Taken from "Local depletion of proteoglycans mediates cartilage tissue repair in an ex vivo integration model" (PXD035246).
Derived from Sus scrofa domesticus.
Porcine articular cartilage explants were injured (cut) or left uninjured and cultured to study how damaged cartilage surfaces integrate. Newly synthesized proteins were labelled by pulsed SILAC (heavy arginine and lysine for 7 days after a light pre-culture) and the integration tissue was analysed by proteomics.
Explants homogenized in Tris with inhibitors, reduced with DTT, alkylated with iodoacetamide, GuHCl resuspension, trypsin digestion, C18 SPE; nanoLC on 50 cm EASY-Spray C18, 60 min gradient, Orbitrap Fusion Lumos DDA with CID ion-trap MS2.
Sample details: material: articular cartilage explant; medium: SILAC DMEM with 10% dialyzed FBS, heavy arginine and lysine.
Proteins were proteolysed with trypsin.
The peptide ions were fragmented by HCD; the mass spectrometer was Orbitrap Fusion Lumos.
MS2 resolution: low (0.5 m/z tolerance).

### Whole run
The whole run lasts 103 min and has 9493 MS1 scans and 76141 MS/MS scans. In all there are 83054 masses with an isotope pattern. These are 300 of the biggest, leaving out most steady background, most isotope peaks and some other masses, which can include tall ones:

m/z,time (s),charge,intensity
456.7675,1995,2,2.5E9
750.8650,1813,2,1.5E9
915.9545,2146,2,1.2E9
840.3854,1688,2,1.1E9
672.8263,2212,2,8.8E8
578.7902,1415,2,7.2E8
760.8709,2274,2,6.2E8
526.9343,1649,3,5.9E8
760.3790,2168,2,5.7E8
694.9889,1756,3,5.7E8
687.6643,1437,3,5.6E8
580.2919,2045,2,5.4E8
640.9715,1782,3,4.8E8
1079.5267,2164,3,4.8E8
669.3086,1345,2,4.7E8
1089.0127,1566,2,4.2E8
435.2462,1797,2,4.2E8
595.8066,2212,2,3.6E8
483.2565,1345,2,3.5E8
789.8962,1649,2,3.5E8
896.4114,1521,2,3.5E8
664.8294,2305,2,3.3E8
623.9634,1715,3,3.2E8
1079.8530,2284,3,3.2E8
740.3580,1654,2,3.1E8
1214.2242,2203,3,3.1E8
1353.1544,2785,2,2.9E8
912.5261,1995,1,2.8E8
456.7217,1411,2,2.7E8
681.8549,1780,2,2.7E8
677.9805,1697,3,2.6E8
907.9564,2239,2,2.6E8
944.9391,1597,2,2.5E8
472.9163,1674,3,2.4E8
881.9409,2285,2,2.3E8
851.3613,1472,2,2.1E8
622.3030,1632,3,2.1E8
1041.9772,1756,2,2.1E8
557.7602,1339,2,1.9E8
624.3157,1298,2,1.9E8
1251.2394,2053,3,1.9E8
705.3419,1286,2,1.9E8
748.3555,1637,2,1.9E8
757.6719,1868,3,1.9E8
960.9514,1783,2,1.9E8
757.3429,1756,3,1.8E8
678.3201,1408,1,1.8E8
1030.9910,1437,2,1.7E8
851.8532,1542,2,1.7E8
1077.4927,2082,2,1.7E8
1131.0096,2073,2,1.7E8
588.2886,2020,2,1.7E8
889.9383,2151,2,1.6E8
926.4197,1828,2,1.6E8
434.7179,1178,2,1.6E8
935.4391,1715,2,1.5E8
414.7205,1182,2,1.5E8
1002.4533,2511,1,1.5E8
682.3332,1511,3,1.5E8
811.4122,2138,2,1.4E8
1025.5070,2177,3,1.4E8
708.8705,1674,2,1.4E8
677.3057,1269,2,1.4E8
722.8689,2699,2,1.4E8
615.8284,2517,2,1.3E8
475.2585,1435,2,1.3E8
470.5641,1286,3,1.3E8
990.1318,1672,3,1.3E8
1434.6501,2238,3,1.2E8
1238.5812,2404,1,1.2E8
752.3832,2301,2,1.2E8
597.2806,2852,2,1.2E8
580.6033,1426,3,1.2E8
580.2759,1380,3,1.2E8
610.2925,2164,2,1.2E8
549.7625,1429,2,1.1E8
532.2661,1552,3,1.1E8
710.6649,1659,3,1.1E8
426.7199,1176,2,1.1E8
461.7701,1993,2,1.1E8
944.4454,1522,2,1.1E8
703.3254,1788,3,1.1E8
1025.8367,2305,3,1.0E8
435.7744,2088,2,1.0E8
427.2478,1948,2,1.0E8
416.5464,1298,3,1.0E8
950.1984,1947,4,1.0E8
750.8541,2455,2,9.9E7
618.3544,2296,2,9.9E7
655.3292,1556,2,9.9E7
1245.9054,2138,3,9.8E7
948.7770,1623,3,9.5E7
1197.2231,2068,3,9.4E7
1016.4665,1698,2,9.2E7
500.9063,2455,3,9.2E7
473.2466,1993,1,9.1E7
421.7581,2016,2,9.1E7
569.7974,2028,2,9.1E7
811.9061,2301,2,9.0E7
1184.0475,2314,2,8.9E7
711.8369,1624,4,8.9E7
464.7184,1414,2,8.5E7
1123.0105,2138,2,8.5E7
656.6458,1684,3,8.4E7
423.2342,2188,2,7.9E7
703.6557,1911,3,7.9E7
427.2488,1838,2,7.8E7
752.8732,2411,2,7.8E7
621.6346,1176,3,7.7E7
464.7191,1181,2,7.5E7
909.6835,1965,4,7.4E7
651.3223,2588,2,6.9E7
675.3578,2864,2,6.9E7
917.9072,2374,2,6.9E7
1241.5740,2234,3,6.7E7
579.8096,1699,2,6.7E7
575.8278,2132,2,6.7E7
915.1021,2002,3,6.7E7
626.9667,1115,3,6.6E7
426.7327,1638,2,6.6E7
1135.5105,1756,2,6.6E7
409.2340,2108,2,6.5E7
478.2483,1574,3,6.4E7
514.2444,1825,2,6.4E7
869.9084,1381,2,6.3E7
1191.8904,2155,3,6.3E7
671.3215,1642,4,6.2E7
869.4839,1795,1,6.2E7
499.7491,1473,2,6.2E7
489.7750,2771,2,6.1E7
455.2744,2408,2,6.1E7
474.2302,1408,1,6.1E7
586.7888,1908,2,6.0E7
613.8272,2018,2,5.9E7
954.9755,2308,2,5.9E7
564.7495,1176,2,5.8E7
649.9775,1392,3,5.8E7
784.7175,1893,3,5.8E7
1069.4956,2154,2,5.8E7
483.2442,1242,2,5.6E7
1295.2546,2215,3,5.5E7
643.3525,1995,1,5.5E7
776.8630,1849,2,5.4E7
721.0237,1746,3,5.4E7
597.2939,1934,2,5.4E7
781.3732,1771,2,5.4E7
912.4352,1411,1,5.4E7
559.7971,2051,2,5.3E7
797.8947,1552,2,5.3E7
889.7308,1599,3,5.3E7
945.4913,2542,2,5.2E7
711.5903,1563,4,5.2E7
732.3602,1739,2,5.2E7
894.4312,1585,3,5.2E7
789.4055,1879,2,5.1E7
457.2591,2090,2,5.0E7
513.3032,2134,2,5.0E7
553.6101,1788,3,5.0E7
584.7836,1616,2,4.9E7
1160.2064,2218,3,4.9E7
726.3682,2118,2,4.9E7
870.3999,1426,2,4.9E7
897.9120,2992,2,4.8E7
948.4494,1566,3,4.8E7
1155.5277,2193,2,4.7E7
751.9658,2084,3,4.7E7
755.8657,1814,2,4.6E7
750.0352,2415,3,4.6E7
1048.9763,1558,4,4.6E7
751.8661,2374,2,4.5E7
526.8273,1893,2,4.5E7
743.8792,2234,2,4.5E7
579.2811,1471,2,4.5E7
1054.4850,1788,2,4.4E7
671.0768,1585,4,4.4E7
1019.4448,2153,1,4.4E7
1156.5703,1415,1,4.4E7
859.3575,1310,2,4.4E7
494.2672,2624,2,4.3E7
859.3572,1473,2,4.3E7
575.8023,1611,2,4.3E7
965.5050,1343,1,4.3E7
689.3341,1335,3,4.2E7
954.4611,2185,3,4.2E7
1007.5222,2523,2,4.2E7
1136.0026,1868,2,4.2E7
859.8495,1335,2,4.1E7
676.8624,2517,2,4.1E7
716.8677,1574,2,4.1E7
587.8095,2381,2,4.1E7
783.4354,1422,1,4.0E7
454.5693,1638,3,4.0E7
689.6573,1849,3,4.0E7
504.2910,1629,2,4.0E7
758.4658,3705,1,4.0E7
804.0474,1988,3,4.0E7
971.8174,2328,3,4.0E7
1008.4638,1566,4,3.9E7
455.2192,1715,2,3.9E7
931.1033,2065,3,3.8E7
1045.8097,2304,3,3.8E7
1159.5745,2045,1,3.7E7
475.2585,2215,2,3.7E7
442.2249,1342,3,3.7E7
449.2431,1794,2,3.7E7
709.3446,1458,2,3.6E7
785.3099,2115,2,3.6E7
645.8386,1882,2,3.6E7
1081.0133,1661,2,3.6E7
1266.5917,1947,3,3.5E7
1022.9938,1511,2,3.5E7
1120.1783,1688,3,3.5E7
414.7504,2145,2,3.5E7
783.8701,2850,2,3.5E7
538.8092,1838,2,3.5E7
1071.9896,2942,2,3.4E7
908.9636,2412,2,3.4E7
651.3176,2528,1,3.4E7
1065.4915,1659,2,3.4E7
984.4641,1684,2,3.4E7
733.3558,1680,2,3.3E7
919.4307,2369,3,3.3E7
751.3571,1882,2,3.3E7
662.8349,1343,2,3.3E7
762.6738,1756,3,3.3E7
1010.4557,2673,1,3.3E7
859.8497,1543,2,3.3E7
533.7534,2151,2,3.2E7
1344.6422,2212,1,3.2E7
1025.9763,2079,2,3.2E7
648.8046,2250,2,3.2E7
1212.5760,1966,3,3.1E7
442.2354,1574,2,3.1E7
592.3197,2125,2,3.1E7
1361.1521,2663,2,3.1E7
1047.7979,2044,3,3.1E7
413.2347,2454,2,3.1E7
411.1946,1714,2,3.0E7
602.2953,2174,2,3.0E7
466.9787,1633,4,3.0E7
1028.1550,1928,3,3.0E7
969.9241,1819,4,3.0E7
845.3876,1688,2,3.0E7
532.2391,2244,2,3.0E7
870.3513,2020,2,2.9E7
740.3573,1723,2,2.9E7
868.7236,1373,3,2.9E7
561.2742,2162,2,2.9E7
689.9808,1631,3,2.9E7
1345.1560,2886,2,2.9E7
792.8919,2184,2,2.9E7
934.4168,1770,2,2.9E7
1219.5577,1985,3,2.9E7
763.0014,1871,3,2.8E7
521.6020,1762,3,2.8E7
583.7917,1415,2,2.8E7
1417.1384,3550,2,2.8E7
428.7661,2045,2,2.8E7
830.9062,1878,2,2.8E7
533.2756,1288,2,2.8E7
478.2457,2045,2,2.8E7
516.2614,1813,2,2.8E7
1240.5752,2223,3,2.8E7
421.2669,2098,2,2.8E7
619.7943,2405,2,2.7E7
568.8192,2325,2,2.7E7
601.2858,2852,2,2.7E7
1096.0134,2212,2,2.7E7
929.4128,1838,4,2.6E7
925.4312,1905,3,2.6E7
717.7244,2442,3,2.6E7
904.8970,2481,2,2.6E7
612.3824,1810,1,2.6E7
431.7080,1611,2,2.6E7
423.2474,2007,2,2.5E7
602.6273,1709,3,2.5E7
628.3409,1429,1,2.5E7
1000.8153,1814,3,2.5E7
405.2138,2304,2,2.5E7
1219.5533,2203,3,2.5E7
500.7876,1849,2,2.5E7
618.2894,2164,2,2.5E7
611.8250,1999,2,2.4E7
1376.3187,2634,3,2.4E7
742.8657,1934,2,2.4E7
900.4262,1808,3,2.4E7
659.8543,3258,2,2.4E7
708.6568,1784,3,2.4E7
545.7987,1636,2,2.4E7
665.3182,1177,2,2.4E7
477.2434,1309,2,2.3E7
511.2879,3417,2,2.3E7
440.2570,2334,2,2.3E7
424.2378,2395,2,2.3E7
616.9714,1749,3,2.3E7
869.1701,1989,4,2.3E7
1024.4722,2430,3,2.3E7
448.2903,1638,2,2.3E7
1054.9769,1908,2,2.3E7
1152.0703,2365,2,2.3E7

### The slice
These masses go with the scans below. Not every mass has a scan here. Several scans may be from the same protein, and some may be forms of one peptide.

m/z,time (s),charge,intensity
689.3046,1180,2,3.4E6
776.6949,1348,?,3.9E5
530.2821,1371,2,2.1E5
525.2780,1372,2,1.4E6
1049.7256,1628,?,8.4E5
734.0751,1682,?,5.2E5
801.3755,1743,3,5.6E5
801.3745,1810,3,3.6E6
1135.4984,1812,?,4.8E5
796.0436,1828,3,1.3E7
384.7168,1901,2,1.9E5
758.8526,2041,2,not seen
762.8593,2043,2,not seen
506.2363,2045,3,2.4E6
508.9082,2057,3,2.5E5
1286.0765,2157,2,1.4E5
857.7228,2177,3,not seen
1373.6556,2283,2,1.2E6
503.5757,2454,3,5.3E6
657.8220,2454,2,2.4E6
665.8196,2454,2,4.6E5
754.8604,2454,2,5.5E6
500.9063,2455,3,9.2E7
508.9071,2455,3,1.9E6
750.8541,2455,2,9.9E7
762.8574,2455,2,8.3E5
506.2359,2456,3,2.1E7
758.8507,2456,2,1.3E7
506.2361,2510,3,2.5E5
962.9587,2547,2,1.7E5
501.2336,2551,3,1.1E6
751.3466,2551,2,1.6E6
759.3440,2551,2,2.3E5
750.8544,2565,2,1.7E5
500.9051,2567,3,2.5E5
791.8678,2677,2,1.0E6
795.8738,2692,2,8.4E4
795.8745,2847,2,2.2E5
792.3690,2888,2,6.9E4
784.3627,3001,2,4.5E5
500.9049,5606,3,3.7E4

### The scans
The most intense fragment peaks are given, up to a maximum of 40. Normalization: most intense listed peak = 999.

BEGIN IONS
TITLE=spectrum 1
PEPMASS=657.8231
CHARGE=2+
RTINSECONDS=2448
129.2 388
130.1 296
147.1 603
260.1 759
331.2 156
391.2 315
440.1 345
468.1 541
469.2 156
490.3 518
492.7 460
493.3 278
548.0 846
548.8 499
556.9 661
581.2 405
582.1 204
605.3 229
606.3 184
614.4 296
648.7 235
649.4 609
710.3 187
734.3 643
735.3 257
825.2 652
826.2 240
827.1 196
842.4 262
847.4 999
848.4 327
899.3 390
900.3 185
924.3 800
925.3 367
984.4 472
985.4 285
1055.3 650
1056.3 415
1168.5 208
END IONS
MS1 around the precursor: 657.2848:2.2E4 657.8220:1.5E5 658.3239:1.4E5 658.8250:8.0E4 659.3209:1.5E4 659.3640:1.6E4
Match: SDQHIEDVMLK (99%)
From: Collagen type IX alpha 2 chain (COL9A2, A0A4X1VU67)
Ion assignments: 147.1 y1, 260.1 y2, 391.2 y3, 490.3 y4, 605.3 y5, 734.3 y6, 847.4 y7, 984.4 y8, 492.7 y8++, 556.9 y9++, 614.4 y10++, 331.2 b3, 468.1 b4, 581.2 b5, 710.3 b6, 825.2 b7, 924.3 b8, 1055.3 b9, 1168.5 b10, 440.1 a4, 648.7 p-H2O++, 469.2 b4 M+1, 582.1 b5 M+1, 735.3 y6 M+1, 826.2 b7 M+1, 848.4 y7 M+1, 925.3 b8 M+1, 985.4 y8 M+1, 1056.3 b9 M+1

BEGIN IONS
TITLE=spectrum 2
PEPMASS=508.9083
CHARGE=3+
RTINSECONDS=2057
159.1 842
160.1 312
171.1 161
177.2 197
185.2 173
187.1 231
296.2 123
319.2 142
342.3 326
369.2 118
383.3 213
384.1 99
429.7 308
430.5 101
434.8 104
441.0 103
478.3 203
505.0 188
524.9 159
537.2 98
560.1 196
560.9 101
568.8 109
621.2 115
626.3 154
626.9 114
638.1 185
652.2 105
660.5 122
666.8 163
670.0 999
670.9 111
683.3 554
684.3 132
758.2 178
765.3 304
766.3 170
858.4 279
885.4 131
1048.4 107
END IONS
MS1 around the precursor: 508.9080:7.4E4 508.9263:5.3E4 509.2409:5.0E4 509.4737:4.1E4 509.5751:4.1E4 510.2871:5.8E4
Match: DASDQHIEDVM(+15.99)LK(+8.01) (70%)
From: Collagen type IX alpha 2 chain (COL9A2, A0A4X1VU67), if the peptide is right
Ion assignments: 758.2 y6, 505.0 y8++, 568.8 y9++, 626.3 y10++, 670.0 y11++, 187.1 b2, 159.1 a2

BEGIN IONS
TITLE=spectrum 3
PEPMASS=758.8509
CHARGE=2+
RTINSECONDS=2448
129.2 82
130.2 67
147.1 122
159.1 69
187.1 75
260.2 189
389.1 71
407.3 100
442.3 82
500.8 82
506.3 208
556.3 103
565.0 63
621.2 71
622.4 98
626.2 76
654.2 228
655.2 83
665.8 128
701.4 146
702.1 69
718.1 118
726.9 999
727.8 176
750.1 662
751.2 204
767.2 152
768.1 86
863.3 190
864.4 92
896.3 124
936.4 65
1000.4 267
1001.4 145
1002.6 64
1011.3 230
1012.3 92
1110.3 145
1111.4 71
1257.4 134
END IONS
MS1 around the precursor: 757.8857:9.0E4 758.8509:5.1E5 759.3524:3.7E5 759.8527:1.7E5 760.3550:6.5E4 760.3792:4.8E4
Against scan 1, the neutral mass is about 202.06 Da heavier. The two peak together, so the shorter may have broken off the longer in the ion source. The peaks in common include that scan's y1 and y2. Shifted by that mass: that scan's b9 to 1257.4 (b11 here).
Match: DASDQHIEDVM(+15.99)LK (99%)
From: Collagen type IX alpha 2 chain (COL9A2, A0A4X1VU67)
Ion assignments: 147.1 y1, 260.2 y2, 407.3 y3, 506.3 y4, 621.2 y5, 863.3 y7, 1000.4 y8, 500.8 y8++, 565.0 y9++, 622.4 y10++, 665.8 y11++, 701.4 y12++, 187.1 b2, 654.2 b6, 767.2 b7, 896.3 b8, 1011.3 b9, 1110.3 b10, 1257.4 b11, 159.1 a2, 626.2 a6, 655.2 b6 M+1, 768.1 b7 M+1, 864.4 y7 M+1, 1001.4 y8 M+1, 1012.3 b9 M+1

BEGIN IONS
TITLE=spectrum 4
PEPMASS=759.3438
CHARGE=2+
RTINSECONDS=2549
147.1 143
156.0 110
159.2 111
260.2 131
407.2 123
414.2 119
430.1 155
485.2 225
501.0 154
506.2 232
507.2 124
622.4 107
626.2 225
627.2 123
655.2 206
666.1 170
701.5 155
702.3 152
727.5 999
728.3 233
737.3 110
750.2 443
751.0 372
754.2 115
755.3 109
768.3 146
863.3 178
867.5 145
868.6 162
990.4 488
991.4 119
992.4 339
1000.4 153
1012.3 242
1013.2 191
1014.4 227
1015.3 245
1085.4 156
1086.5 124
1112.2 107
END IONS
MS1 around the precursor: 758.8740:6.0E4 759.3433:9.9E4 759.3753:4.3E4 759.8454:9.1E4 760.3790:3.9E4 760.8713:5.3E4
Compared with scan 3, this peptide measures about 0.99 Da heavier. The peaks in common include that scan's y1, y2, y3, y4, y7 and y8.
Match: DASDQ(+0.98)HIEDVM(+15.99)LK (80%)
From: Collagen type IX alpha 2 chain (COL9A2, A0A4X1VU67), if the peptide is right
Ion assignments: 147.1 y1, 260.2 y2, 407.2 y3, 506.2 y4, 863.3 y7, 1000.4 y8, 655.2 b6, 768.3 b7, 1012.3 b9, 501.0 b5-NH3 or y8++, 1013.2 b9 M+1

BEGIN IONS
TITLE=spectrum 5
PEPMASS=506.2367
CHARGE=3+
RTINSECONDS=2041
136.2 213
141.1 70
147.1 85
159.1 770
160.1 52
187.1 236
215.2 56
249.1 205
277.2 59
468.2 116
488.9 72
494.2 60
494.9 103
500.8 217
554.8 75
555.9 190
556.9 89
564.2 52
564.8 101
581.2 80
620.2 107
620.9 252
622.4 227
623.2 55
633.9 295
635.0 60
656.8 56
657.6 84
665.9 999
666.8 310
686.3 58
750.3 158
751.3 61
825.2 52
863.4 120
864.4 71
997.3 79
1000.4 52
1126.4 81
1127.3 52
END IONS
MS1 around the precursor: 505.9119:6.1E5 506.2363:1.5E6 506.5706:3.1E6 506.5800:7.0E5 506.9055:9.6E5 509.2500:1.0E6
Same neutral mass as scan 3, at another charge, but 7 min earlier. Shared peaks include scan 3's b2, y1, y7, y8, y8++, y9++, y10++ and y11++.
Match: DASDQHIEDVM(+15.99)LK (99%)
From: Collagen type IX alpha 2 chain (COL9A2, A0A4X1VU67)
Ion assignments: 147.1 y1, 750.3 y6, 863.4 y7, 1000.4 y8, 500.8 y8++, 564.8 y9++, 622.4 y10++, 665.9 y11++, 468.2 y12+++, 187.1 b2, 656.8 y11-H2O++, 620.2 b11-H2O++, 159.1 a2, 555.9 b10++ or y9-H2O++, 751.3 y6 M+1, 864.4 y7 M+1

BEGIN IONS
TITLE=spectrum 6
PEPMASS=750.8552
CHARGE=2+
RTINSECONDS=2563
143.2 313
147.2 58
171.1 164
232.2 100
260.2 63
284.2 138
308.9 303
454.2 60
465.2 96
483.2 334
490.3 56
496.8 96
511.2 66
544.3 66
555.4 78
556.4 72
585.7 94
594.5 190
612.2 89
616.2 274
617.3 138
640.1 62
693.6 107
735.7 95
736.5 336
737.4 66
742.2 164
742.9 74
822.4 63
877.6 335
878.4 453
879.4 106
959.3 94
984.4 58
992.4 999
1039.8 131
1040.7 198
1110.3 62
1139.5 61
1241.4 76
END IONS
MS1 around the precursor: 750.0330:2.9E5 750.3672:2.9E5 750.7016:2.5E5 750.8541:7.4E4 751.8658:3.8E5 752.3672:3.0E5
Relative to scan 3, the neutral mass is about 15.99 Da lighter. Shared peaks include scan 3's b10, y1 and y2. Moved by the same mass, divided by the ion's charge: that scan's b11 to 1241.4, y4 to 490.3, y8 to 984.4, y12++ to 693.6.
Match: DASDQHIEDVMLK (98%)
From: Collagen type IX alpha 2 chain (COL9A2, A0A4X1VU67)
Ion assignments: 147.2 y1, 260.2 y2, 490.3 y4, 984.4 y8, 693.6 y12++, 1110.3 b10, 1241.4 b11, 878.4 b8-H2O, 742.2 p-H2O++

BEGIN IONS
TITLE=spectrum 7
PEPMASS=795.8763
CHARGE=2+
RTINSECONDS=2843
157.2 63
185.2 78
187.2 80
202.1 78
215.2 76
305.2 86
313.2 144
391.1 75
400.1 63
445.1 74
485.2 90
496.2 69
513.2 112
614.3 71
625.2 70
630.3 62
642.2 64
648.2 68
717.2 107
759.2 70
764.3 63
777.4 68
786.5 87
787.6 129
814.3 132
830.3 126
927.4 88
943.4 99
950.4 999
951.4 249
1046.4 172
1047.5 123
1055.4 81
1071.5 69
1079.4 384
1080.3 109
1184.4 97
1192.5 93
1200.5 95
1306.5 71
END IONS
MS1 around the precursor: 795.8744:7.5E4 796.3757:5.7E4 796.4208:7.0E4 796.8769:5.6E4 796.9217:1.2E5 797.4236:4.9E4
Match: MMQEQLAEM(+15.99)AVSAK(+8.01) (98%)
From: Collagen type IX alpha 2 chain (COL9A2, A0A4X1VU67)
Ion assignments: 313.2 y3, 759.2 y7, 830.3 y8, 943.4 y9, 1071.5 y10, 1200.5 y11, 391.1 b3, 648.2 b5, 814.3 b7-H2O

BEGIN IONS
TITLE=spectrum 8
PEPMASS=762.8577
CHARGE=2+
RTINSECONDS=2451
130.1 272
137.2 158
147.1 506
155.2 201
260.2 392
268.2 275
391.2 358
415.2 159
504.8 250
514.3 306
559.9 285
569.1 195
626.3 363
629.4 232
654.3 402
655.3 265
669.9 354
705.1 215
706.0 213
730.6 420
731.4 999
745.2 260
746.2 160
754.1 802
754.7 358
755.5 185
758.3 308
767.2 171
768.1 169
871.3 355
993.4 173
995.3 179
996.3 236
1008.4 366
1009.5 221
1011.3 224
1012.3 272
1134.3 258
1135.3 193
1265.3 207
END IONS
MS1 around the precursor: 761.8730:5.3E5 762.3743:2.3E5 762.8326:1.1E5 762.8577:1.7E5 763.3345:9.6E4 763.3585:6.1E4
Compared with scan 5, the neutral mass is about 8.01 Da heavier. Moved by the same mass, divided by the ion's charge: scan 5's y1 to 155.2, y6 to 758.3, y7 to 871.3, y8 to 1008.4, y8++ to 504.8.
Match: DASDQHIEDVM(+15.99)LK(+8.01) (99%)
From: Collagen type IX alpha 2 chain (COL9A2, A0A4X1VU67)
Ion assignments: 155.2 y1, 268.2 y2, 415.2 y3, 514.3 y4, 629.4 y5, 758.3 y6, 871.3 y7, 1008.4 y8, 504.8 y8++, 569.1 y9++, 626.3 y10++, 669.9 y11++, 705.1 y12++, 654.3 b6, 767.2 b7, 1011.3 b9, 137.2 y1-H2O, 559.9 y9-H2O++, 993.4 b9-H2O, 754.1 p-H2O++, 754.7 p-NH3++, 1009.5 y8 M+1

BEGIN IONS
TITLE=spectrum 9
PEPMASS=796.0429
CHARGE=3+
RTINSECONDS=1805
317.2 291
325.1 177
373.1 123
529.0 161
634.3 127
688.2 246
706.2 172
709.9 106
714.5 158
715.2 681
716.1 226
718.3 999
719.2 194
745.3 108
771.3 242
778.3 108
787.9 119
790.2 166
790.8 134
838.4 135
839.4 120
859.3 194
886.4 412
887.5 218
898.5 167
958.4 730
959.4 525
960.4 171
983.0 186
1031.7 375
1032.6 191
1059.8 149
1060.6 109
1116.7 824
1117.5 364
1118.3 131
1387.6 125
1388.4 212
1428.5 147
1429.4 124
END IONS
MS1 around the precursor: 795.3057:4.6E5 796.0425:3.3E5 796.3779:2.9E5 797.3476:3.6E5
Match: GPP(+15.99)GPP(+15.99)GPP(+15.99)GVP(+15.99)GSDGIDGDKGPP(+15.99)GK (30%)
From: Collagen type IX alpha 2 chain (COL9A2, A0A4X1VU67), if the peptide is right
Ion assignments: 317.2 y3, 714.5 y7, 771.3 y8, 886.4 y9, 1428.5 y15, 715.2 y15++, 983.0 y21++, 1031.7 y22++, 688.2 y22+++, 1059.8 y23++, 1116.7 y24++, 325.1 b4, 859.3 b10, 1387.6 b16, 529.0 y11++ or y17+++, 958.4 b11 or b21++, 790.2 p-H2O+++, 887.5 y9 M+1, 1429.4 y15 M+1

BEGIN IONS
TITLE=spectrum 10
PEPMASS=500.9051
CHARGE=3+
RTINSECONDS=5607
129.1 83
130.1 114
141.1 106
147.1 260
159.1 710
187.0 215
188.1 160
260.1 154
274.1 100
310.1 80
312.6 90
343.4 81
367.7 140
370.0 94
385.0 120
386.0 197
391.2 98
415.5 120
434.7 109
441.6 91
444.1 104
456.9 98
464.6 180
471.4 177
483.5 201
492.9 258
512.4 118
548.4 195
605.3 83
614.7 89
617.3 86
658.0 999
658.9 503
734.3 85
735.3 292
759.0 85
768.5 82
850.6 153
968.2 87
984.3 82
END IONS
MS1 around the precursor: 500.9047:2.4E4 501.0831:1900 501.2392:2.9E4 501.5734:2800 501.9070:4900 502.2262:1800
Against scan 3, this peptide measures about 15.99 Da lighter. Shared peaks include scan 3's b2, y1 and y2. Shifted by that mass, divided by the ion's charge: that scan's y3 to 391.2, y5 to 605.3, y8++ to 492.9, y10++ to 614.7, y11++ to 658.0.
Match: DASDQHIEDVMLK (99%)
From: Collagen type IX alpha 2 chain (COL9A2, A0A4X1VU67)
Ion assignments: 147.1 y1, 260.1 y2, 391.2 y3, 605.3 y5, 734.3 y6, 367.7 y6++, 492.9 y8++, 614.7 y10++, 658.0 y11++, 187.0 b2, 274.1 b3, 129.1 y1-H2O, 130.1 y1-NH3, 159.1 a2

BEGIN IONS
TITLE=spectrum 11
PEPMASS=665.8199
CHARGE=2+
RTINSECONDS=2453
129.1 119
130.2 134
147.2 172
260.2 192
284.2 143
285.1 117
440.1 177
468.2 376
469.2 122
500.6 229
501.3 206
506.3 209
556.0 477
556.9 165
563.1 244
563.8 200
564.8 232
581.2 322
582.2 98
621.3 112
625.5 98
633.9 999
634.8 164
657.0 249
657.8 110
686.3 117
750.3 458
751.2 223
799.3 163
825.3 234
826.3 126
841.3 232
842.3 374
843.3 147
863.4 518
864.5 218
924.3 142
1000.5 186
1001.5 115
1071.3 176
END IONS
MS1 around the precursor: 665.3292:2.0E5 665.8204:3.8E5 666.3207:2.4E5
Relative to scan 1, this peptide measures about 15.99 Da heavier. The peaks in common include scan 1's b4, b5, b7, b8, y1 and y2. Shifted by that mass: that scan's b9 to 1071.3, y4 to 506.3, y5 to 621.3, y6 to 750.3, y7 to 863.4.
Match: SDQHIEDVM(+15.99)LK (99%)
From: Collagen type IX alpha 2 chain (COL9A2, A0A4X1VU67)
Ion assignments: 147.2 y1, 260.2 y2, 506.3 y4, 621.3 y5, 750.3 y6, 863.4 y7, 1000.5 y8, 500.6 y8++, 564.8 y9++, 468.2 b4, 581.2 b5, 825.3 b7, 924.3 b8, 1071.3 b9, 129.1 y1-H2O, 563.1 b5-H2O, 440.1 a4, 657.0 p-H2O++, 469.2 b4 M+1, 582.2 b5 M+1, 751.2 y6 M+1, 826.3 b7 M+1, 864.5 y7 M+1, 1001.5 y8 M+1

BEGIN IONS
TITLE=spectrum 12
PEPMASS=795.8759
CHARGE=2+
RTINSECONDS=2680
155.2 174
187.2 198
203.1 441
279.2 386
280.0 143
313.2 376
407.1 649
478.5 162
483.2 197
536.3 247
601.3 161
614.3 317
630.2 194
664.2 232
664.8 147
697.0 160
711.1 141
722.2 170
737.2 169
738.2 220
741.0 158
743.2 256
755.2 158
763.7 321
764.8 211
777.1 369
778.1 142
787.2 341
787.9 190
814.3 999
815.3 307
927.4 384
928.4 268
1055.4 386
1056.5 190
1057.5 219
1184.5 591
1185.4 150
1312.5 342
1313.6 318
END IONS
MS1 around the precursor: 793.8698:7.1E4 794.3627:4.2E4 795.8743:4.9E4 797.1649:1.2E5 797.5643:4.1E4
Match: M(+15.99)MQEQLAEMAVSAK(+8.01) (70%); else MM(+15.99)QEQLAEMAVSAK(+8.01) (30%)
From: Collagen type IX alpha 2 chain (COL9A2, A0A4X1VU67)
Ion assignments for the first candidate: 155.2 y1, 313.2 y3, 483.2 y5, 614.3 y6, 743.2 y7, 814.3 y8, 927.4 y9, 1055.4 y10, 1184.5 y11, 1312.5 y12, 722.2 y13++, 279.2 b2, 407.1 b3, 536.3 b4, 664.2 b5, 777.1 b6, 787.2 p-H2O++, 778.1 b6 M+1, 815.3 y8 M+1, 928.4 y9 M+1, 1056.5 y10 M+1, 1185.4 y11 M+1, 1313.6 y12 M+1

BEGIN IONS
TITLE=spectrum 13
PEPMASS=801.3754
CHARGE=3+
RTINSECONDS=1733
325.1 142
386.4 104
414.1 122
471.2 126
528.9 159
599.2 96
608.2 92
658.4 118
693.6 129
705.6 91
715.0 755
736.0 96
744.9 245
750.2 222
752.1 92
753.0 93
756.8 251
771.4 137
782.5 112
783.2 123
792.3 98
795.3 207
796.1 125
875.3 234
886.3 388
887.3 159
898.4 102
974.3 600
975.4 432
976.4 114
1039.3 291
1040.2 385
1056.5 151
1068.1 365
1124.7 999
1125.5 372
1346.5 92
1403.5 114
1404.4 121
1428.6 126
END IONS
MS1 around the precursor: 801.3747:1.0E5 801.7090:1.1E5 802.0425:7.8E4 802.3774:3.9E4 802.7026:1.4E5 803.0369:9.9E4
Match: GPP(+15.99)GP(+15.99)P(+15.99)GPP(+15.99)GVP(+15.99)GSDGIDGDKGPP(+15.99)GK (50%); else GPP(+15.99)GPP(+15.99)GP(+15.99)P(+15.99)GVP(+15.99)GSDGIDGDKGPP(+15.99)GK (15%)
From: Collagen type IX alpha 2 chain (COL9A2, A0A4X1VU67), if the peptide is right
Ion assignments for the first candidate: 414.1 y4, 471.2 y5, 599.2 y6, 771.4 y8, 386.4 y8++, 886.3 y9, 1056.5 y11, 658.4 y14++, 1428.6 y15, 715.0 y15++, 898.4 y19++, 1068.1 y23++, 1124.7 y24++, 782.5 y25+++, 325.1 b4, 608.2 b7, 875.3 b10, 974.3 b11, 1346.5 b15, 1403.5 b16, 528.9 y11++ or y17+++, 693.6 y22+++ or b16-H2O++, 795.3 p-H2O+++, 887.3 y9 M+1, 975.4 b11 M+1, 1404.4 b16 M+1

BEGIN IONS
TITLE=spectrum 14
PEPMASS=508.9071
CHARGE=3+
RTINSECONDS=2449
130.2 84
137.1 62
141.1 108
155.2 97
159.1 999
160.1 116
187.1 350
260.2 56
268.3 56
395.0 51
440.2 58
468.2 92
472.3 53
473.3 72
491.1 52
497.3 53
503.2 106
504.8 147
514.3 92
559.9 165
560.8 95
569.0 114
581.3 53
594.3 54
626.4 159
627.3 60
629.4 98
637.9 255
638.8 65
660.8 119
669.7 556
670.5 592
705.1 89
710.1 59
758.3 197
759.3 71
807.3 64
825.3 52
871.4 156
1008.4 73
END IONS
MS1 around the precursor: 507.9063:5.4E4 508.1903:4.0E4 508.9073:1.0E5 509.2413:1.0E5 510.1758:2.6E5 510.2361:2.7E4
The same neutral mass as scan 8, at another charge and at about the same time. The peaks in common include scan 8's y4, y6, y7, y8, y8++, y9++, y10++ and y11++.
Match: DASDQHIEDVM(+15.99)LK(+8.01) (99%)
From: Collagen type IX alpha 2 chain (COL9A2, A0A4X1VU67)
Ion assignments: 155.2 y1, 268.3 y2, 514.3 y4, 758.3 y6, 871.4 y7, 1008.4 y8, 504.8 y8++, 569.0 y9++, 626.4 y10++, 669.7 y11++, 187.1 b2, 137.1 y1-H2O, 559.9 y9-H2O++, 660.8 y11-H2O++, 159.1 a2, 629.4 y5 or b11++, 503.2 p-H2O+++, 759.3 y6 M+1

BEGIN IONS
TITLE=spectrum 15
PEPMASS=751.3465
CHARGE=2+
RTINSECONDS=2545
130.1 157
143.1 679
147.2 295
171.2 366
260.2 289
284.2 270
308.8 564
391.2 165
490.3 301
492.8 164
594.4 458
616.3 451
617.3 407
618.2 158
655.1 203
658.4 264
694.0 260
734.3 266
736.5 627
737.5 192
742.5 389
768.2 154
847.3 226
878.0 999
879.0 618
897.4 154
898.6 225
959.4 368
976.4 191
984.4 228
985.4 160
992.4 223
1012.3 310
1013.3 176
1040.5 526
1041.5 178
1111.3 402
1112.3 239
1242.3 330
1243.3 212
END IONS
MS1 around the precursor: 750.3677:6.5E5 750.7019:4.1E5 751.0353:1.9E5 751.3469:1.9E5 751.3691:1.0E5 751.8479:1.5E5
Relative to scan 6, the neutral mass is about 0.98 Da heavier. The peaks in common include scan 6's y1, y2, y4, y8 and y12++.
Match: DASDQ(+0.98)HIEDVMLK (90%)
From: Collagen type IX alpha 2 chain (COL9A2, A0A4X1VU67)
Ion assignments: 147.2 y1, 260.2 y2, 391.2 y3, 490.3 y4, 734.3 y6, 847.3 y7, 984.4 y8, 492.8 y8++, 658.4 y11++, 694.0 y12++, 655.1 b6, 768.2 b7, 1012.3 b9, 1111.3 b10, 1242.3 b11, 130.1 y1-NH3, 742.5 p-H2O++, 985.4 y8 M+1, 1013.3 b9 M+1, 1112.3 b10 M+1, 1243.3 b11 M+1

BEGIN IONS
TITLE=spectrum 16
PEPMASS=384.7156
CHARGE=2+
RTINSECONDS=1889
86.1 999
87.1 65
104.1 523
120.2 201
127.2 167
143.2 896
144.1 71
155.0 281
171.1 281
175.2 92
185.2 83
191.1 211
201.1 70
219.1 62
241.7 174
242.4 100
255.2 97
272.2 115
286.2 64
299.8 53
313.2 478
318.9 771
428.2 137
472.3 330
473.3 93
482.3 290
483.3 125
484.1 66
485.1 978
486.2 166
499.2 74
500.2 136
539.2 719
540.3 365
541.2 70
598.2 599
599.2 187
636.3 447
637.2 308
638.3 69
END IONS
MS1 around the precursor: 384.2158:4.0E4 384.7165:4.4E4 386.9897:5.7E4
Match: GLLGDAGR(+10.01) (99%)
From: Collagen type IX alpha 2 chain (COL9A2, A0A4X1VU67)
Ion assignments: 185.2 y1, 313.2 y3, 428.2 y4, 485.1 y5, 598.2 y6, 299.8 y6++, 171.1 b2, 143.2 a2, 499.2 a6, 86.1 immonium L/I, 486.2 y5 M+1, 599.2 y6 M+1

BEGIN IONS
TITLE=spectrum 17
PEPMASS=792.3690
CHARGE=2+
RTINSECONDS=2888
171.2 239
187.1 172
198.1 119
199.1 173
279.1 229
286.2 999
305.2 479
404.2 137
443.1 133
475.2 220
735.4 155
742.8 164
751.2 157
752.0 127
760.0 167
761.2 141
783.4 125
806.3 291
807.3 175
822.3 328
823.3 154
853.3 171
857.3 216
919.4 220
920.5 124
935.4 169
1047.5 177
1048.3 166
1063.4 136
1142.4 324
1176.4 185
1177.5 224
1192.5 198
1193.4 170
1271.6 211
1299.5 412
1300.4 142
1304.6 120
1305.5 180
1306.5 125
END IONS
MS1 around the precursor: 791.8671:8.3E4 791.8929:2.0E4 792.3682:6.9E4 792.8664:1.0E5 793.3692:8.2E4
Match: MM(+15.99)QEQLAEMAVSAK via the M+1 peak (50%); else M(+15.99)MQEQLAEMAVSAK via the M+1 peak (45%)
From: Collagen type IX alpha 2 chain (COL9A2, A0A4X1VU67)
Ion assignments for the first candidate: 305.2 y3, 404.2 y4, 475.2 y5, 735.4 y7, 806.3 y8, 919.4 y9, 1047.5 y10, 1176.4 y11, 1304.6 y12, 279.1 b2, 807.3 y8 M+1, 920.5 y9 M+1

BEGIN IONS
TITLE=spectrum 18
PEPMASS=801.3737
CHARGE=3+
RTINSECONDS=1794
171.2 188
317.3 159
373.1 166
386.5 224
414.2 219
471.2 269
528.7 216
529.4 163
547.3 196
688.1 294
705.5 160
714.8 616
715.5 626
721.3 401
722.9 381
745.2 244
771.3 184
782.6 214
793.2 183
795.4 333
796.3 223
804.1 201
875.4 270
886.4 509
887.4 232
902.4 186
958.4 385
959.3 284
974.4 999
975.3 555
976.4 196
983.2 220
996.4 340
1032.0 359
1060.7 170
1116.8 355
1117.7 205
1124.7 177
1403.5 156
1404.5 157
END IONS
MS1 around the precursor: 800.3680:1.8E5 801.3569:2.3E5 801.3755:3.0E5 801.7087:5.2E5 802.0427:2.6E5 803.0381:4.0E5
Match: GP(+15.99)P(+15.99)GPP(+15.99)GPP(+15.99)GVP(+15.99)GSDGIDGDKGPP(+15.99)GK (50%); else GPP(+15.99)GP(+15.99)P(+15.99)GPP(+15.99)GVP(+15.99)GSDGIDGDKGPP(+15.99)GK (5%)
From: Collagen type IX alpha 2 chain (COL9A2, A0A4X1VU67), if the peptide is right
Ion assignments for the first candidate: 317.3 y3, 414.2 y4, 471.2 y5, 771.3 y8, 386.5 y8++, 886.4 y9, 528.7 y11++, 714.8 y15++, 793.2 y17++, 983.2 y21++, 688.1 y22+++, 1116.8 y24++, 782.6 y25+++, 875.4 b10, 974.4 b11, 1403.5 b16, 902.4 b20++, 171.2 b2 or b4++, 795.4 p-H2O+++, 887.4 y9 M+1, 975.3 b11 M+1, 1404.5 b16 M+1

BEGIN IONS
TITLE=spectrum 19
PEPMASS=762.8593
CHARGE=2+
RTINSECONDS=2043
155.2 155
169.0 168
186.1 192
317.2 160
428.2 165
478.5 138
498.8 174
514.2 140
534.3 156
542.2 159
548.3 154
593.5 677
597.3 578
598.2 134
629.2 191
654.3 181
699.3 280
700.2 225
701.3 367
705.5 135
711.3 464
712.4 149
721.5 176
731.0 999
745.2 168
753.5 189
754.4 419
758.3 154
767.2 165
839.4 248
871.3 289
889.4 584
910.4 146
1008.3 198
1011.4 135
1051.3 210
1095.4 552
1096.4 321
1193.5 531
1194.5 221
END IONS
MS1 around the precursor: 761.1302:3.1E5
The same precursor as scan 8, but 7 min earlier. Shared peaks include that scan's b9, y1, y4, y5, y6, y7, y8 and y12++.
Match: DASDQHIEDVM(+15.99)LK(+8.01) (99%)
From: Collagen type IX alpha 2 chain (COL9A2, A0A4X1VU67)
Ion assignments: 155.2 y1, 514.2 y4, 629.2 y5, 758.3 y6, 871.3 y7, 1008.3 y8, 705.5 y12++, 654.3 b6, 767.2 b7, 1011.4 b9, 169.0 b2-H2O

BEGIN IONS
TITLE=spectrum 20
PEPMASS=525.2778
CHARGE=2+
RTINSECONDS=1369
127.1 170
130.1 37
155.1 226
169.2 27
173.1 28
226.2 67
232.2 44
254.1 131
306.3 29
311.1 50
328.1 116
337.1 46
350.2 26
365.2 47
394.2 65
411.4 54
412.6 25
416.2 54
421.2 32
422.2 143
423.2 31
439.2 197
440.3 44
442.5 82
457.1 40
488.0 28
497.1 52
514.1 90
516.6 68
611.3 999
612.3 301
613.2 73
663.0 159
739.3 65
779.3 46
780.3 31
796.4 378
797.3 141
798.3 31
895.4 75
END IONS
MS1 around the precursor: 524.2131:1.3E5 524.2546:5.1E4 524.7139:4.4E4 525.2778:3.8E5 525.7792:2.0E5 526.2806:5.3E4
Match: GPVGQPGPQGR (99%)
From: Collagen type IX alpha 2 chain (COL9A2, A0A4X1VU67)
Ion assignments: 232.2 y2, 457.1 y4, 514.1 y5, 611.3 y6, 306.3 y6++, 739.3 y7, 796.4 y8, 895.4 y9, 155.1 b2, 254.1 b3, 311.1 b4, 779.3 y8-NH3, 421.2 b5-H2O, 422.2 b5-NH3, 127.1 a2, 226.2 a3, 439.2 b5 or y4-H2O, 423.2 b5-NH3 M+1, 612.3 y6 M+1, 797.3 y8 M+1

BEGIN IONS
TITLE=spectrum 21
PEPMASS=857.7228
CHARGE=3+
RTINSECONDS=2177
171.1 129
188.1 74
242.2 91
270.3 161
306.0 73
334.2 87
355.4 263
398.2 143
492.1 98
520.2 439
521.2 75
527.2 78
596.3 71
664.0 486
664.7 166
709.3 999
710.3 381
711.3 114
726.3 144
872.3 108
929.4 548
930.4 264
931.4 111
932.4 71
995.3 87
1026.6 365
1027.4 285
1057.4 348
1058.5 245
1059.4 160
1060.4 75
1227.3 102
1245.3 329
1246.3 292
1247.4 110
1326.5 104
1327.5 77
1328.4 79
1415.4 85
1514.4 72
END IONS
Match: GEP(+15.99)GYP(+15.99)GPSGDAGAP(+15.99)GVQGYP(+15.99)GPP(+15.99)GPR (30%)
From: Collagen type IX alpha 2 chain (COL9A2, A0A4X1VU67), if the peptide is right
Ion assignments: 270.3 y5++, 596.3 y6, 709.3 y7, 355.4 y7++, 872.3 y8, 929.4 y9, 1057.4 y10, 1326.5 y13, 664.0 y13++, 1026.6 y22++, 520.2 b5, 1245.3 b14, 1415.4 b16, 1514.4 b17, 492.1 a5, 710.3 y7 M+1, 930.4 y9 M+1, 1058.5 y10 M+1, 1246.3 b14 M+1, 1327.5 y13 M+1

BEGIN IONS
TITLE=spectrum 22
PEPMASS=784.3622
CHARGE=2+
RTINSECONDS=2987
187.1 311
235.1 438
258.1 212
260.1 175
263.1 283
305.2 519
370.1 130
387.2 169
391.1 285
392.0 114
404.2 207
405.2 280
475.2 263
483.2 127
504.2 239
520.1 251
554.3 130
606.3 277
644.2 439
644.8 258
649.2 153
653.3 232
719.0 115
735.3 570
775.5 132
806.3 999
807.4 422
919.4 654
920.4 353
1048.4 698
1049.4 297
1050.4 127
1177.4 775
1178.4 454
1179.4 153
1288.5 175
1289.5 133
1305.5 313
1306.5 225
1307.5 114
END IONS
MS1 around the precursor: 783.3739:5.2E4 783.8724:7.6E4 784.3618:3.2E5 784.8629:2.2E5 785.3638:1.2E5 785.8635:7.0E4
Relative to scan 7, the neutral mass is about 23.03 Da lighter. The peaks in common include that scan's b3. Shifted by that mass: scan 7's y10 to 1048.4, y11 to 1177.4.
Match: MMQEQ(+0.98)LAEMAVSAK (98%)
From: Collagen type IX alpha 2 chain (COL9A2, A0A4X1VU67)
Ion assignments: 305.2 y3, 404.2 y4, 475.2 y5, 606.3 y6, 735.3 y7, 806.3 y8, 919.4 y9, 1048.4 y10, 1177.4 y11, 1305.5 y12, 653.3 y12++, 719.0 y13++, 263.1 b2, 391.1 b3, 520.1 b4, 649.2 b5, 387.2 y4-NH3, 1288.5 y12-NH3, 235.1 a2, 775.5 p-H2O++, 807.4 y8 M+1, 920.4 y9 M+1, 1049.4 y10 M+1, 1178.4 y11 M+1, 1289.5 y12-NH3 M+1, 1306.5 y12 M+1

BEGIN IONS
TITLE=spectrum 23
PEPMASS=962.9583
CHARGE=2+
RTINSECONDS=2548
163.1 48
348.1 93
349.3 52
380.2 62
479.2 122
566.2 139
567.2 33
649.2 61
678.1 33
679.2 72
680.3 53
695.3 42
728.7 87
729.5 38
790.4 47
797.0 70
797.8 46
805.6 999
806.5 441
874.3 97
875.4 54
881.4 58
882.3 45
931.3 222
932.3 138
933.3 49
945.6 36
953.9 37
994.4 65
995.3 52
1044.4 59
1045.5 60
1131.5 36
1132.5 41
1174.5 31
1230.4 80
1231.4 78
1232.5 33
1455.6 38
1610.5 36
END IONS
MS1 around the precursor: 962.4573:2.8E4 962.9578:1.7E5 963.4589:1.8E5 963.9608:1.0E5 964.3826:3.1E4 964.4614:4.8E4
Match: EGEPGPQGEIGPQGIM(+15.99)GQK (99%)
From: Collagen type IX alpha 2 chain (COL9A2, A0A4X1VU67)
Ion assignments: 479.2 y4, 649.2 y6, 874.3 y8, 931.3 y9, 1044.4 y10, 1230.4 y12, 1455.6 y14, 728.7 y14++, 805.6 y16++, 695.3 b7, 881.4 b9, 994.4 b10, 678.1 b7-NH3, 1131.5 b12-NH3, 953.9 p-H2O++, 875.4 y8 M+1, 932.3 y9 M+1, 995.3 b10 M+1, 1231.4 y12 M+1

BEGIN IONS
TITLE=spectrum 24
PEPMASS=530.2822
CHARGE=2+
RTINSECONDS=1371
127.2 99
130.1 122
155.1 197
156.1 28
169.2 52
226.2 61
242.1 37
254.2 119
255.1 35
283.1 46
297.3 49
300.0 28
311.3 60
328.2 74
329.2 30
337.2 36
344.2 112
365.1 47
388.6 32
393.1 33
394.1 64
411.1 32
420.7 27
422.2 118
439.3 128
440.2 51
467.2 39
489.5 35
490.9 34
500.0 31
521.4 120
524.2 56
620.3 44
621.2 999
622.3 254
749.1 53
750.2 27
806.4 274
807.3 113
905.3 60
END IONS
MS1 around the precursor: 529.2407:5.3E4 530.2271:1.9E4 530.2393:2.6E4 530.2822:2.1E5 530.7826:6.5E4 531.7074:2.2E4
Relative to scan 20, this peptide measures about 10.01 Da heavier. Shared peaks include scan 20's b2 and b3. Shifted by that mass: scan 20's y2 to 242.1, y4 to 467.2, y5 to 524.2, y6 to 621.2, y8 to 806.4.
Match: GPVGQPGPQGR(+10.01) (99%)
From: Collagen type IX alpha 2 chain (COL9A2, A0A4X1VU67)
Ion assignments: 242.1 y2, 467.2 y4, 524.2 y5, 621.2 y6, 806.4 y8, 905.3 y9, 155.1 b2, 254.2 b3, 439.3 b5, 422.2 b5-NH3, 127.2 a2, 226.2 a3, 283.1 a4, 521.4 p-H2O++, 440.2 b5 M+1, 622.3 y6 M+1, 807.3 y8 M+1

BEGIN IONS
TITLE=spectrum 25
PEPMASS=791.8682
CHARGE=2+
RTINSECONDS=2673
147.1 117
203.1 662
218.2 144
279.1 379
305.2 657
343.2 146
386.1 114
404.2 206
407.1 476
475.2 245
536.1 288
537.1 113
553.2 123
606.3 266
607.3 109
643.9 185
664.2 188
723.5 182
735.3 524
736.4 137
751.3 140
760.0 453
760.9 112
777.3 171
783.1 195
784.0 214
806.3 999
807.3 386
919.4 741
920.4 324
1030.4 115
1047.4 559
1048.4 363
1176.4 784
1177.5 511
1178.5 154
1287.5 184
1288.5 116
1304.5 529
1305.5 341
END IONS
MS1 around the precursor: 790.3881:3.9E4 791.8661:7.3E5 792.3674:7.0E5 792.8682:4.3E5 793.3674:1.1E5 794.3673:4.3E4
Relative to scan 22, this peptide measures about 15.01 Da heavier. Shared peaks include scan 22's y3, y4, y5, y6, y7, y8 and y9. Moved by the same mass: that scan's b5 to 664.2.
Match: MM(+15.99)QEQLAEMAVSAK (55%); else M(+15.99)MQEQLAEMAVSAK (45%)
From: Collagen type IX alpha 2 chain (COL9A2, A0A4X1VU67)
Ion assignments for the first candidate: 147.1 y1, 218.2 y2, 305.2 y3, 404.2 y4, 475.2 y5, 606.3 y6, 735.3 y7, 806.3 y8, 919.4 y9, 1047.4 y10, 1176.4 y11, 1304.5 y12, 279.1 b2, 407.1 b3, 536.1 b4, 664.2 b5, 777.3 b6, 386.1 y4-H2O, 1030.4 y10-NH3, 1287.5 y12-NH3, 643.9 y12-H2O++, 783.1 p-H2O++, 537.1 b4 M+1, 607.3 y6 M+1, 736.4 y7 M+1, 807.3 y8 M+1, 920.4 y9 M+1, 1048.4 y10 M+1, 1177.5 y11 M+1, 1288.5 y12-NH3 M+1, 1305.5 y12 M+1

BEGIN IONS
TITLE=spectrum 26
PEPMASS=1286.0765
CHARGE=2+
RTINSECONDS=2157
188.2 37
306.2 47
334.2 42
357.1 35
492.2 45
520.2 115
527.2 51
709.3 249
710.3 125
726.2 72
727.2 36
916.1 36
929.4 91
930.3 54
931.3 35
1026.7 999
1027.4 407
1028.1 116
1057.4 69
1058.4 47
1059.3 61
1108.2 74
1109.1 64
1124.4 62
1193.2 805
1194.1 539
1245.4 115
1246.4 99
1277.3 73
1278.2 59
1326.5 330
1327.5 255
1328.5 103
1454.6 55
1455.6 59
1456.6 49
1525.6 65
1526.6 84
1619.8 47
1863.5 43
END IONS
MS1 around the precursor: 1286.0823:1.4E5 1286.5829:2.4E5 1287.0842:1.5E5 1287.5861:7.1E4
Match: GEP(+15.99)GYP(+15.99)GPSGDAGAP(+15.99)GVQGYP(+15.99)GPP(+15.99)GPR (30%)
From: Collagen type IX alpha 2 chain (COL9A2, A0A4X1VU67), if the peptide is right
Ion assignments: 709.3 y7, 929.4 y9, 1057.4 y10, 1326.5 y13, 1454.6 y15, 1525.6 y16, 1026.7 y22++, 1108.2 y23++, 1193.2 y25++, 357.1 b4, 520.2 b5, 931.3 b10, 1245.4 b14, 1028.1 b11-H2O, 492.2 a5, 710.3 y7 M+1, 930.3 y9 M+1, 1058.4 y10 M+1, 1246.4 b14 M+1, 1327.5 y13 M+1, 1455.6 y15 M+1

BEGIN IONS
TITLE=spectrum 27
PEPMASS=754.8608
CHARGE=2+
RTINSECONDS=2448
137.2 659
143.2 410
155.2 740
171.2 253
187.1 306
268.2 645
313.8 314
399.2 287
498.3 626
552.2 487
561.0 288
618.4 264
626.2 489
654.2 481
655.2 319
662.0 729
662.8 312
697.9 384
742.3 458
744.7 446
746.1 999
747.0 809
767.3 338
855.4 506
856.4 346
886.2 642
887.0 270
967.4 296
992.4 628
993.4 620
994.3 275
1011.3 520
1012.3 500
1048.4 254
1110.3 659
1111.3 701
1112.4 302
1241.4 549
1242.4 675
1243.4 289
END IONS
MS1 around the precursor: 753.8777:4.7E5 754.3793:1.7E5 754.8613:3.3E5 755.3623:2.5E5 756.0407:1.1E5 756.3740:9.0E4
Compared with scan 6, the neutral mass is about 8.01 Da heavier. The peaks in common include scan 6's b10 and b11. Shifted by that mass: that scan's y1 to 155.2, y2 to 268.2, y4 to 498.3, y8 to 992.4.
Match: DASDQHIEDVMLK(+8.01) (99%)
From: Collagen type IX alpha 2 chain (COL9A2, A0A4X1VU67)
Ion assignments: 155.2 y1, 268.2 y2, 399.2 y3, 498.3 y4, 742.3 y6, 855.4 y7, 992.4 y8, 561.0 y9++, 618.4 y10++, 662.0 y11++, 187.1 b2, 654.2 b6, 767.3 b7, 1011.3 b9, 1110.3 b10, 1241.4 b11, 746.1 p-H2O++, 856.4 y7 M+1

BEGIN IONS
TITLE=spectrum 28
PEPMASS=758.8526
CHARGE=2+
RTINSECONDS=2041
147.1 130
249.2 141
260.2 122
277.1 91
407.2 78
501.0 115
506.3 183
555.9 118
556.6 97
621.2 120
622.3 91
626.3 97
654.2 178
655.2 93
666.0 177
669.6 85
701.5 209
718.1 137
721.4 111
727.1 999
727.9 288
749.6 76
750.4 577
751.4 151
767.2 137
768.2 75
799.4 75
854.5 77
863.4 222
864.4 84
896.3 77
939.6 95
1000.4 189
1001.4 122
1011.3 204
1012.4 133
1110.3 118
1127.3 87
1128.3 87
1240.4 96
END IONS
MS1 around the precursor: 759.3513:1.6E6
The same neutral mass as scan 5, in a different charge state and at about the same time. Shared peaks include that scan's y1, y7, y8, y8++ and y11++.
Match: DASDQHIEDVM(+15.99)LK (99%)
From: Collagen type IX alpha 2 chain (COL9A2, A0A4X1VU67)
Ion assignments: 147.1 y1, 260.2 y2, 407.2 y3, 506.3 y4, 621.2 y5, 863.4 y7, 1000.4 y8, 501.0 y8++, 666.0 y11++, 701.5 y12++, 654.2 b6, 767.2 b7, 896.3 b8, 1011.3 b9, 1110.3 b10, 1240.4 b11-NH3, 555.9 b10++ or y9-H2O++, 655.2 b6 M+1, 768.2 b7 M+1, 864.4 y7 M+1, 1001.4 y8 M+1, 1012.4 b9 M+1

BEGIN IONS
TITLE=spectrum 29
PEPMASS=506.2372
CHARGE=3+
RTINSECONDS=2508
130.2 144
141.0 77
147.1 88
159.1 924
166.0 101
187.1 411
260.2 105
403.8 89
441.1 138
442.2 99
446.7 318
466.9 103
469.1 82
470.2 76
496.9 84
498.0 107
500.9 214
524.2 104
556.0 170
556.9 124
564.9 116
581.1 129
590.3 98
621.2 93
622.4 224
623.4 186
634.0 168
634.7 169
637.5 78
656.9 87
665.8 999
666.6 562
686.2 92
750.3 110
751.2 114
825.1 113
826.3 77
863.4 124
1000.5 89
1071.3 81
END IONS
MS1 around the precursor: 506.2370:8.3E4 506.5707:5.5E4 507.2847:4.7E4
The same neutral mass as scan 28, in a different charge state, but 8 min later. The peaks in common include that scan's y1, y2, y5, y7, y8, y8++ and y11++.
Match: DASDQHIEDVM(+15.99)LK (99%)
From: Collagen type IX alpha 2 chain (COL9A2, A0A4X1VU67)
Ion assignments: 147.1 y1, 260.2 y2, 621.2 y5, 750.3 y6, 863.4 y7, 1000.5 y8, 500.9 y8++, 564.9 y9++, 622.4 y10++, 665.8 y11++, 187.1 b2, 686.2 b12++, 656.9 y11-H2O++, 159.1 a2, 556.0 b10++ or y9-H2O++

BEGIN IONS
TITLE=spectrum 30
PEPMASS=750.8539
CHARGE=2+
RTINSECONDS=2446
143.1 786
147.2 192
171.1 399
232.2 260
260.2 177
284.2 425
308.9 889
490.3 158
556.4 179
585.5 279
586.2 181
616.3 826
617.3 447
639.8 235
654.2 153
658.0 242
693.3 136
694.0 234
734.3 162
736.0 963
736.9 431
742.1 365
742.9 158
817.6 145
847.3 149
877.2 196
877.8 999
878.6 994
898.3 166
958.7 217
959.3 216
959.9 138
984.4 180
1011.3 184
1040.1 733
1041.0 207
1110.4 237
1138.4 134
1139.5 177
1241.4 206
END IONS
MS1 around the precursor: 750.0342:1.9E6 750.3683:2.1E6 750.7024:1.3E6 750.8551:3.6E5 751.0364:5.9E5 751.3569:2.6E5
Same neutral mass as scan 10, in a different charge state, but 53 min earlier. Recurring here: that scan's y1, y2, y6 and y11++.
Match: DASDQHIEDVMLK (99%)
From: Collagen type IX alpha 2 chain (COL9A2, A0A4X1VU67)
Ion assignments: 147.2 y1, 260.2 y2, 490.3 y4, 734.3 y6, 847.3 y7, 984.4 y8, 658.0 y11++, 693.3 y12++, 654.2 b6, 1011.3 b9, 1110.4 b10, 1241.4 b11, 742.1 p-H2O++

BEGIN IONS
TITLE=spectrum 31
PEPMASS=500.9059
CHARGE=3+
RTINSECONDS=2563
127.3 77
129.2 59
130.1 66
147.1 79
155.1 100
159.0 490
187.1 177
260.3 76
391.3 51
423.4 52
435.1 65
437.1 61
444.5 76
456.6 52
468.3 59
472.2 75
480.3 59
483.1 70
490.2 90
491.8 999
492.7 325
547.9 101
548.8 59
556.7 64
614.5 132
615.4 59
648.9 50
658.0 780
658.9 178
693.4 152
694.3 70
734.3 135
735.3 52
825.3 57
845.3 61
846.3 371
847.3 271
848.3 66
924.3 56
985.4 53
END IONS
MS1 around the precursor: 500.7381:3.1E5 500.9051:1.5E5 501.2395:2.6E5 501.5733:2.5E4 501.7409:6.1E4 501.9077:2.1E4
The same neutral mass as scan 6, in a different charge state and at about the same time. The peaks in common include that scan's y1, y2, y4 and y12++.
Match: DASDQHIEDVMLK (99%)
From: Collagen type IX alpha 2 chain (COL9A2, A0A4X1VU67)
Ion assignments: 147.1 y1, 260.3 y2, 391.3 y3, 490.2 y4, 734.3 y6, 556.7 y9++, 614.5 y10++, 658.0 y11++, 693.4 y12++, 187.1 b2, 130.1 y1-NH3, 547.9 y9-H2O++, 648.9 y11-H2O++, 159.0 a2, 735.3 y6 M+1

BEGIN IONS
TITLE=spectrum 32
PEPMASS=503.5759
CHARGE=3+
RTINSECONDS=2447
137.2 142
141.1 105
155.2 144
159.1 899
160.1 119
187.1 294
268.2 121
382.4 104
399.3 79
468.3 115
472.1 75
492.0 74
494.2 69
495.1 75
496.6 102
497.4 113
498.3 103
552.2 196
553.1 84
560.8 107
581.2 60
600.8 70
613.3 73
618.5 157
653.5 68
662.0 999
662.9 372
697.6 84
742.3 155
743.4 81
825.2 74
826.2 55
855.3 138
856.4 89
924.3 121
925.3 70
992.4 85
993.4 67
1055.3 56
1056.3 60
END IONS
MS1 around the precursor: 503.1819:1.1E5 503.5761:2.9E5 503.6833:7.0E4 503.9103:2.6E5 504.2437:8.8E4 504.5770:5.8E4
The same neutral mass as scan 27, in a different charge state and at about the same time. Recurring here: scan 27's y2, y3, y6, y7, y8, y9++, y10++ and y11++.
Match: DASDQHIEDVMLK(+8.01) (99%)
From: Collagen type IX alpha 2 chain (COL9A2, A0A4X1VU67)
Ion assignments: 155.2 y1, 268.2 y2, 399.3 y3, 613.3 y5, 742.3 y6, 855.3 y7, 992.4 y8, 496.6 y8++, 560.8 y9++, 618.5 y10++, 662.0 y11++, 697.6 y12++, 187.1 b2, 137.2 y1-H2O, 159.1 a2, 552.2 y9-NH3++ or y9-H2O++, 743.4 y6 M+1, 856.4 y7 M+1

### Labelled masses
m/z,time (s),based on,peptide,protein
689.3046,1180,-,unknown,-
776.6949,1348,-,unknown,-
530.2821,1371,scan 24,GPVGQPGPQGR(+10.01),COL9A2
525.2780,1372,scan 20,GPVGQPGPQGR,COL9A2
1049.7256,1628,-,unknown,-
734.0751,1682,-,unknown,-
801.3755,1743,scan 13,GPP(+15.99)GP(+15.99)P(+15.99)GPP(+15.99)GVP(+15.99)GSDGIDGDKGPP(+15.99)GK (uncertain),"COL9A2, if the peptide is right"
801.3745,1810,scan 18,GP(+15.99)P(+15.99)GPP(+15.99)GPP(+15.99)GVP(+15.99)GSDGIDGDKGPP(+15.99)GK (only a guess),"COL9A2, if the peptide is right"
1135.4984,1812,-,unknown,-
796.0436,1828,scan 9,GPP(+15.99)GPP(+15.99)GPP(+15.99)GVP(+15.99)GSDGIDGDKGPP(+15.99)GK (only a guess),"COL9A2, if the peptide is right"
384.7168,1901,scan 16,GLLGDAGR(+10.01),COL9A2
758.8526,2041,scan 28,DASDQHIEDVM(+15.99)LK,COL9A2
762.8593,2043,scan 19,DASDQHIEDVM(+15.99)LK(+8.01),COL9A2
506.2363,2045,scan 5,DASDQHIEDVM(+15.99)LK,COL9A2
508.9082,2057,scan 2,DASDQHIEDVM(+15.99)LK(+8.01) (uncertain),"COL9A2, if the peptide is right"
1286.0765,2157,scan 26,GEP(+15.99)GYP(+15.99)GPSGDAGAP(+15.99)GVQGYP(+15.99)GPP(+15.99)GPR (only a guess),"COL9A2, if the peptide is right"
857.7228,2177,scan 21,GEP(+15.99)GYP(+15.99)GPSGDAGAP(+15.99)GVQGYP(+15.99)GPP(+15.99)GPR (only a guess),"COL9A2, if the peptide is right"
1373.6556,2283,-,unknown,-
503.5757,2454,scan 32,DASDQHIEDVMLK(+8.01),COL9A2
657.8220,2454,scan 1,SDQHIEDVMLK,COL9A2
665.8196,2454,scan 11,SDQHIEDVM(+15.99)LK,COL9A2
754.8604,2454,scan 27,DASDQHIEDVMLK(+8.01),COL9A2
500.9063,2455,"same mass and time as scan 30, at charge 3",DASDQHIEDVMLK,COL9A2
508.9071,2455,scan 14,DASDQHIEDVM(+15.99)LK(+8.01),COL9A2
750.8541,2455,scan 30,DASDQHIEDVMLK,COL9A2
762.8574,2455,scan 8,DASDQHIEDVM(+15.99)LK(+8.01),COL9A2
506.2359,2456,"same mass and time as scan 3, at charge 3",DASDQHIEDVM(+15.99)LK,COL9A2
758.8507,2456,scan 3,DASDQHIEDVM(+15.99)LK,COL9A2
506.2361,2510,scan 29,DASDQHIEDVM(+15.99)LK,COL9A2
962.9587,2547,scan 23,EGEPGPQGEIGPQGIM(+15.99)GQK,COL9A2
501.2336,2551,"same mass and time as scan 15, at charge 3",DASDQ(+0.98)HIEDVMLK,COL9A2
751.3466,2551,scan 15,DASDQ(+0.98)HIEDVMLK,COL9A2
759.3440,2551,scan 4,DASDQ(+0.98)HIEDVM(+15.99)LK (uncertain),"COL9A2, if the peptide is right"
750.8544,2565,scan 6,DASDQHIEDVMLK,COL9A2
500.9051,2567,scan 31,DASDQHIEDVMLK,COL9A2
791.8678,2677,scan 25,MM(+15.99)QEQLAEMAVSAK (site uncertain),COL9A2
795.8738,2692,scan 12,M(+15.99)MQEQLAEMAVSAK(+8.01) (site uncertain),COL9A2
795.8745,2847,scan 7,MMQEQLAEM(+15.99)AVSAK(+8.01),COL9A2
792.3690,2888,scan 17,MM(+15.99)QEQLAEMAVSAK via the M+1 peak (site uncertain),COL9A2
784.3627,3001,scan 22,MMQEQ(+0.98)LAEMAVSAK,COL9A2
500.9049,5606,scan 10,DASDQHIEDVMLK,COL9A2

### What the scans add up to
- Scans 1, 3, 5, 6, 7, 8, 10, 11, 12, 14, 15, 16, 17, 19, 20, 22, 23, 24, 25, 27, 28, 29, 30, 31 and 32: 6 peptides of Collagen type IX alpha 2 chain (COL9A2, A0A4X1VU67). These scans cover residues 327-334, 497-515, 522-532 and 647-673 of its 817 residues. Scans 2, 4, 9, 13, 18, 21 and 26 may belong here too.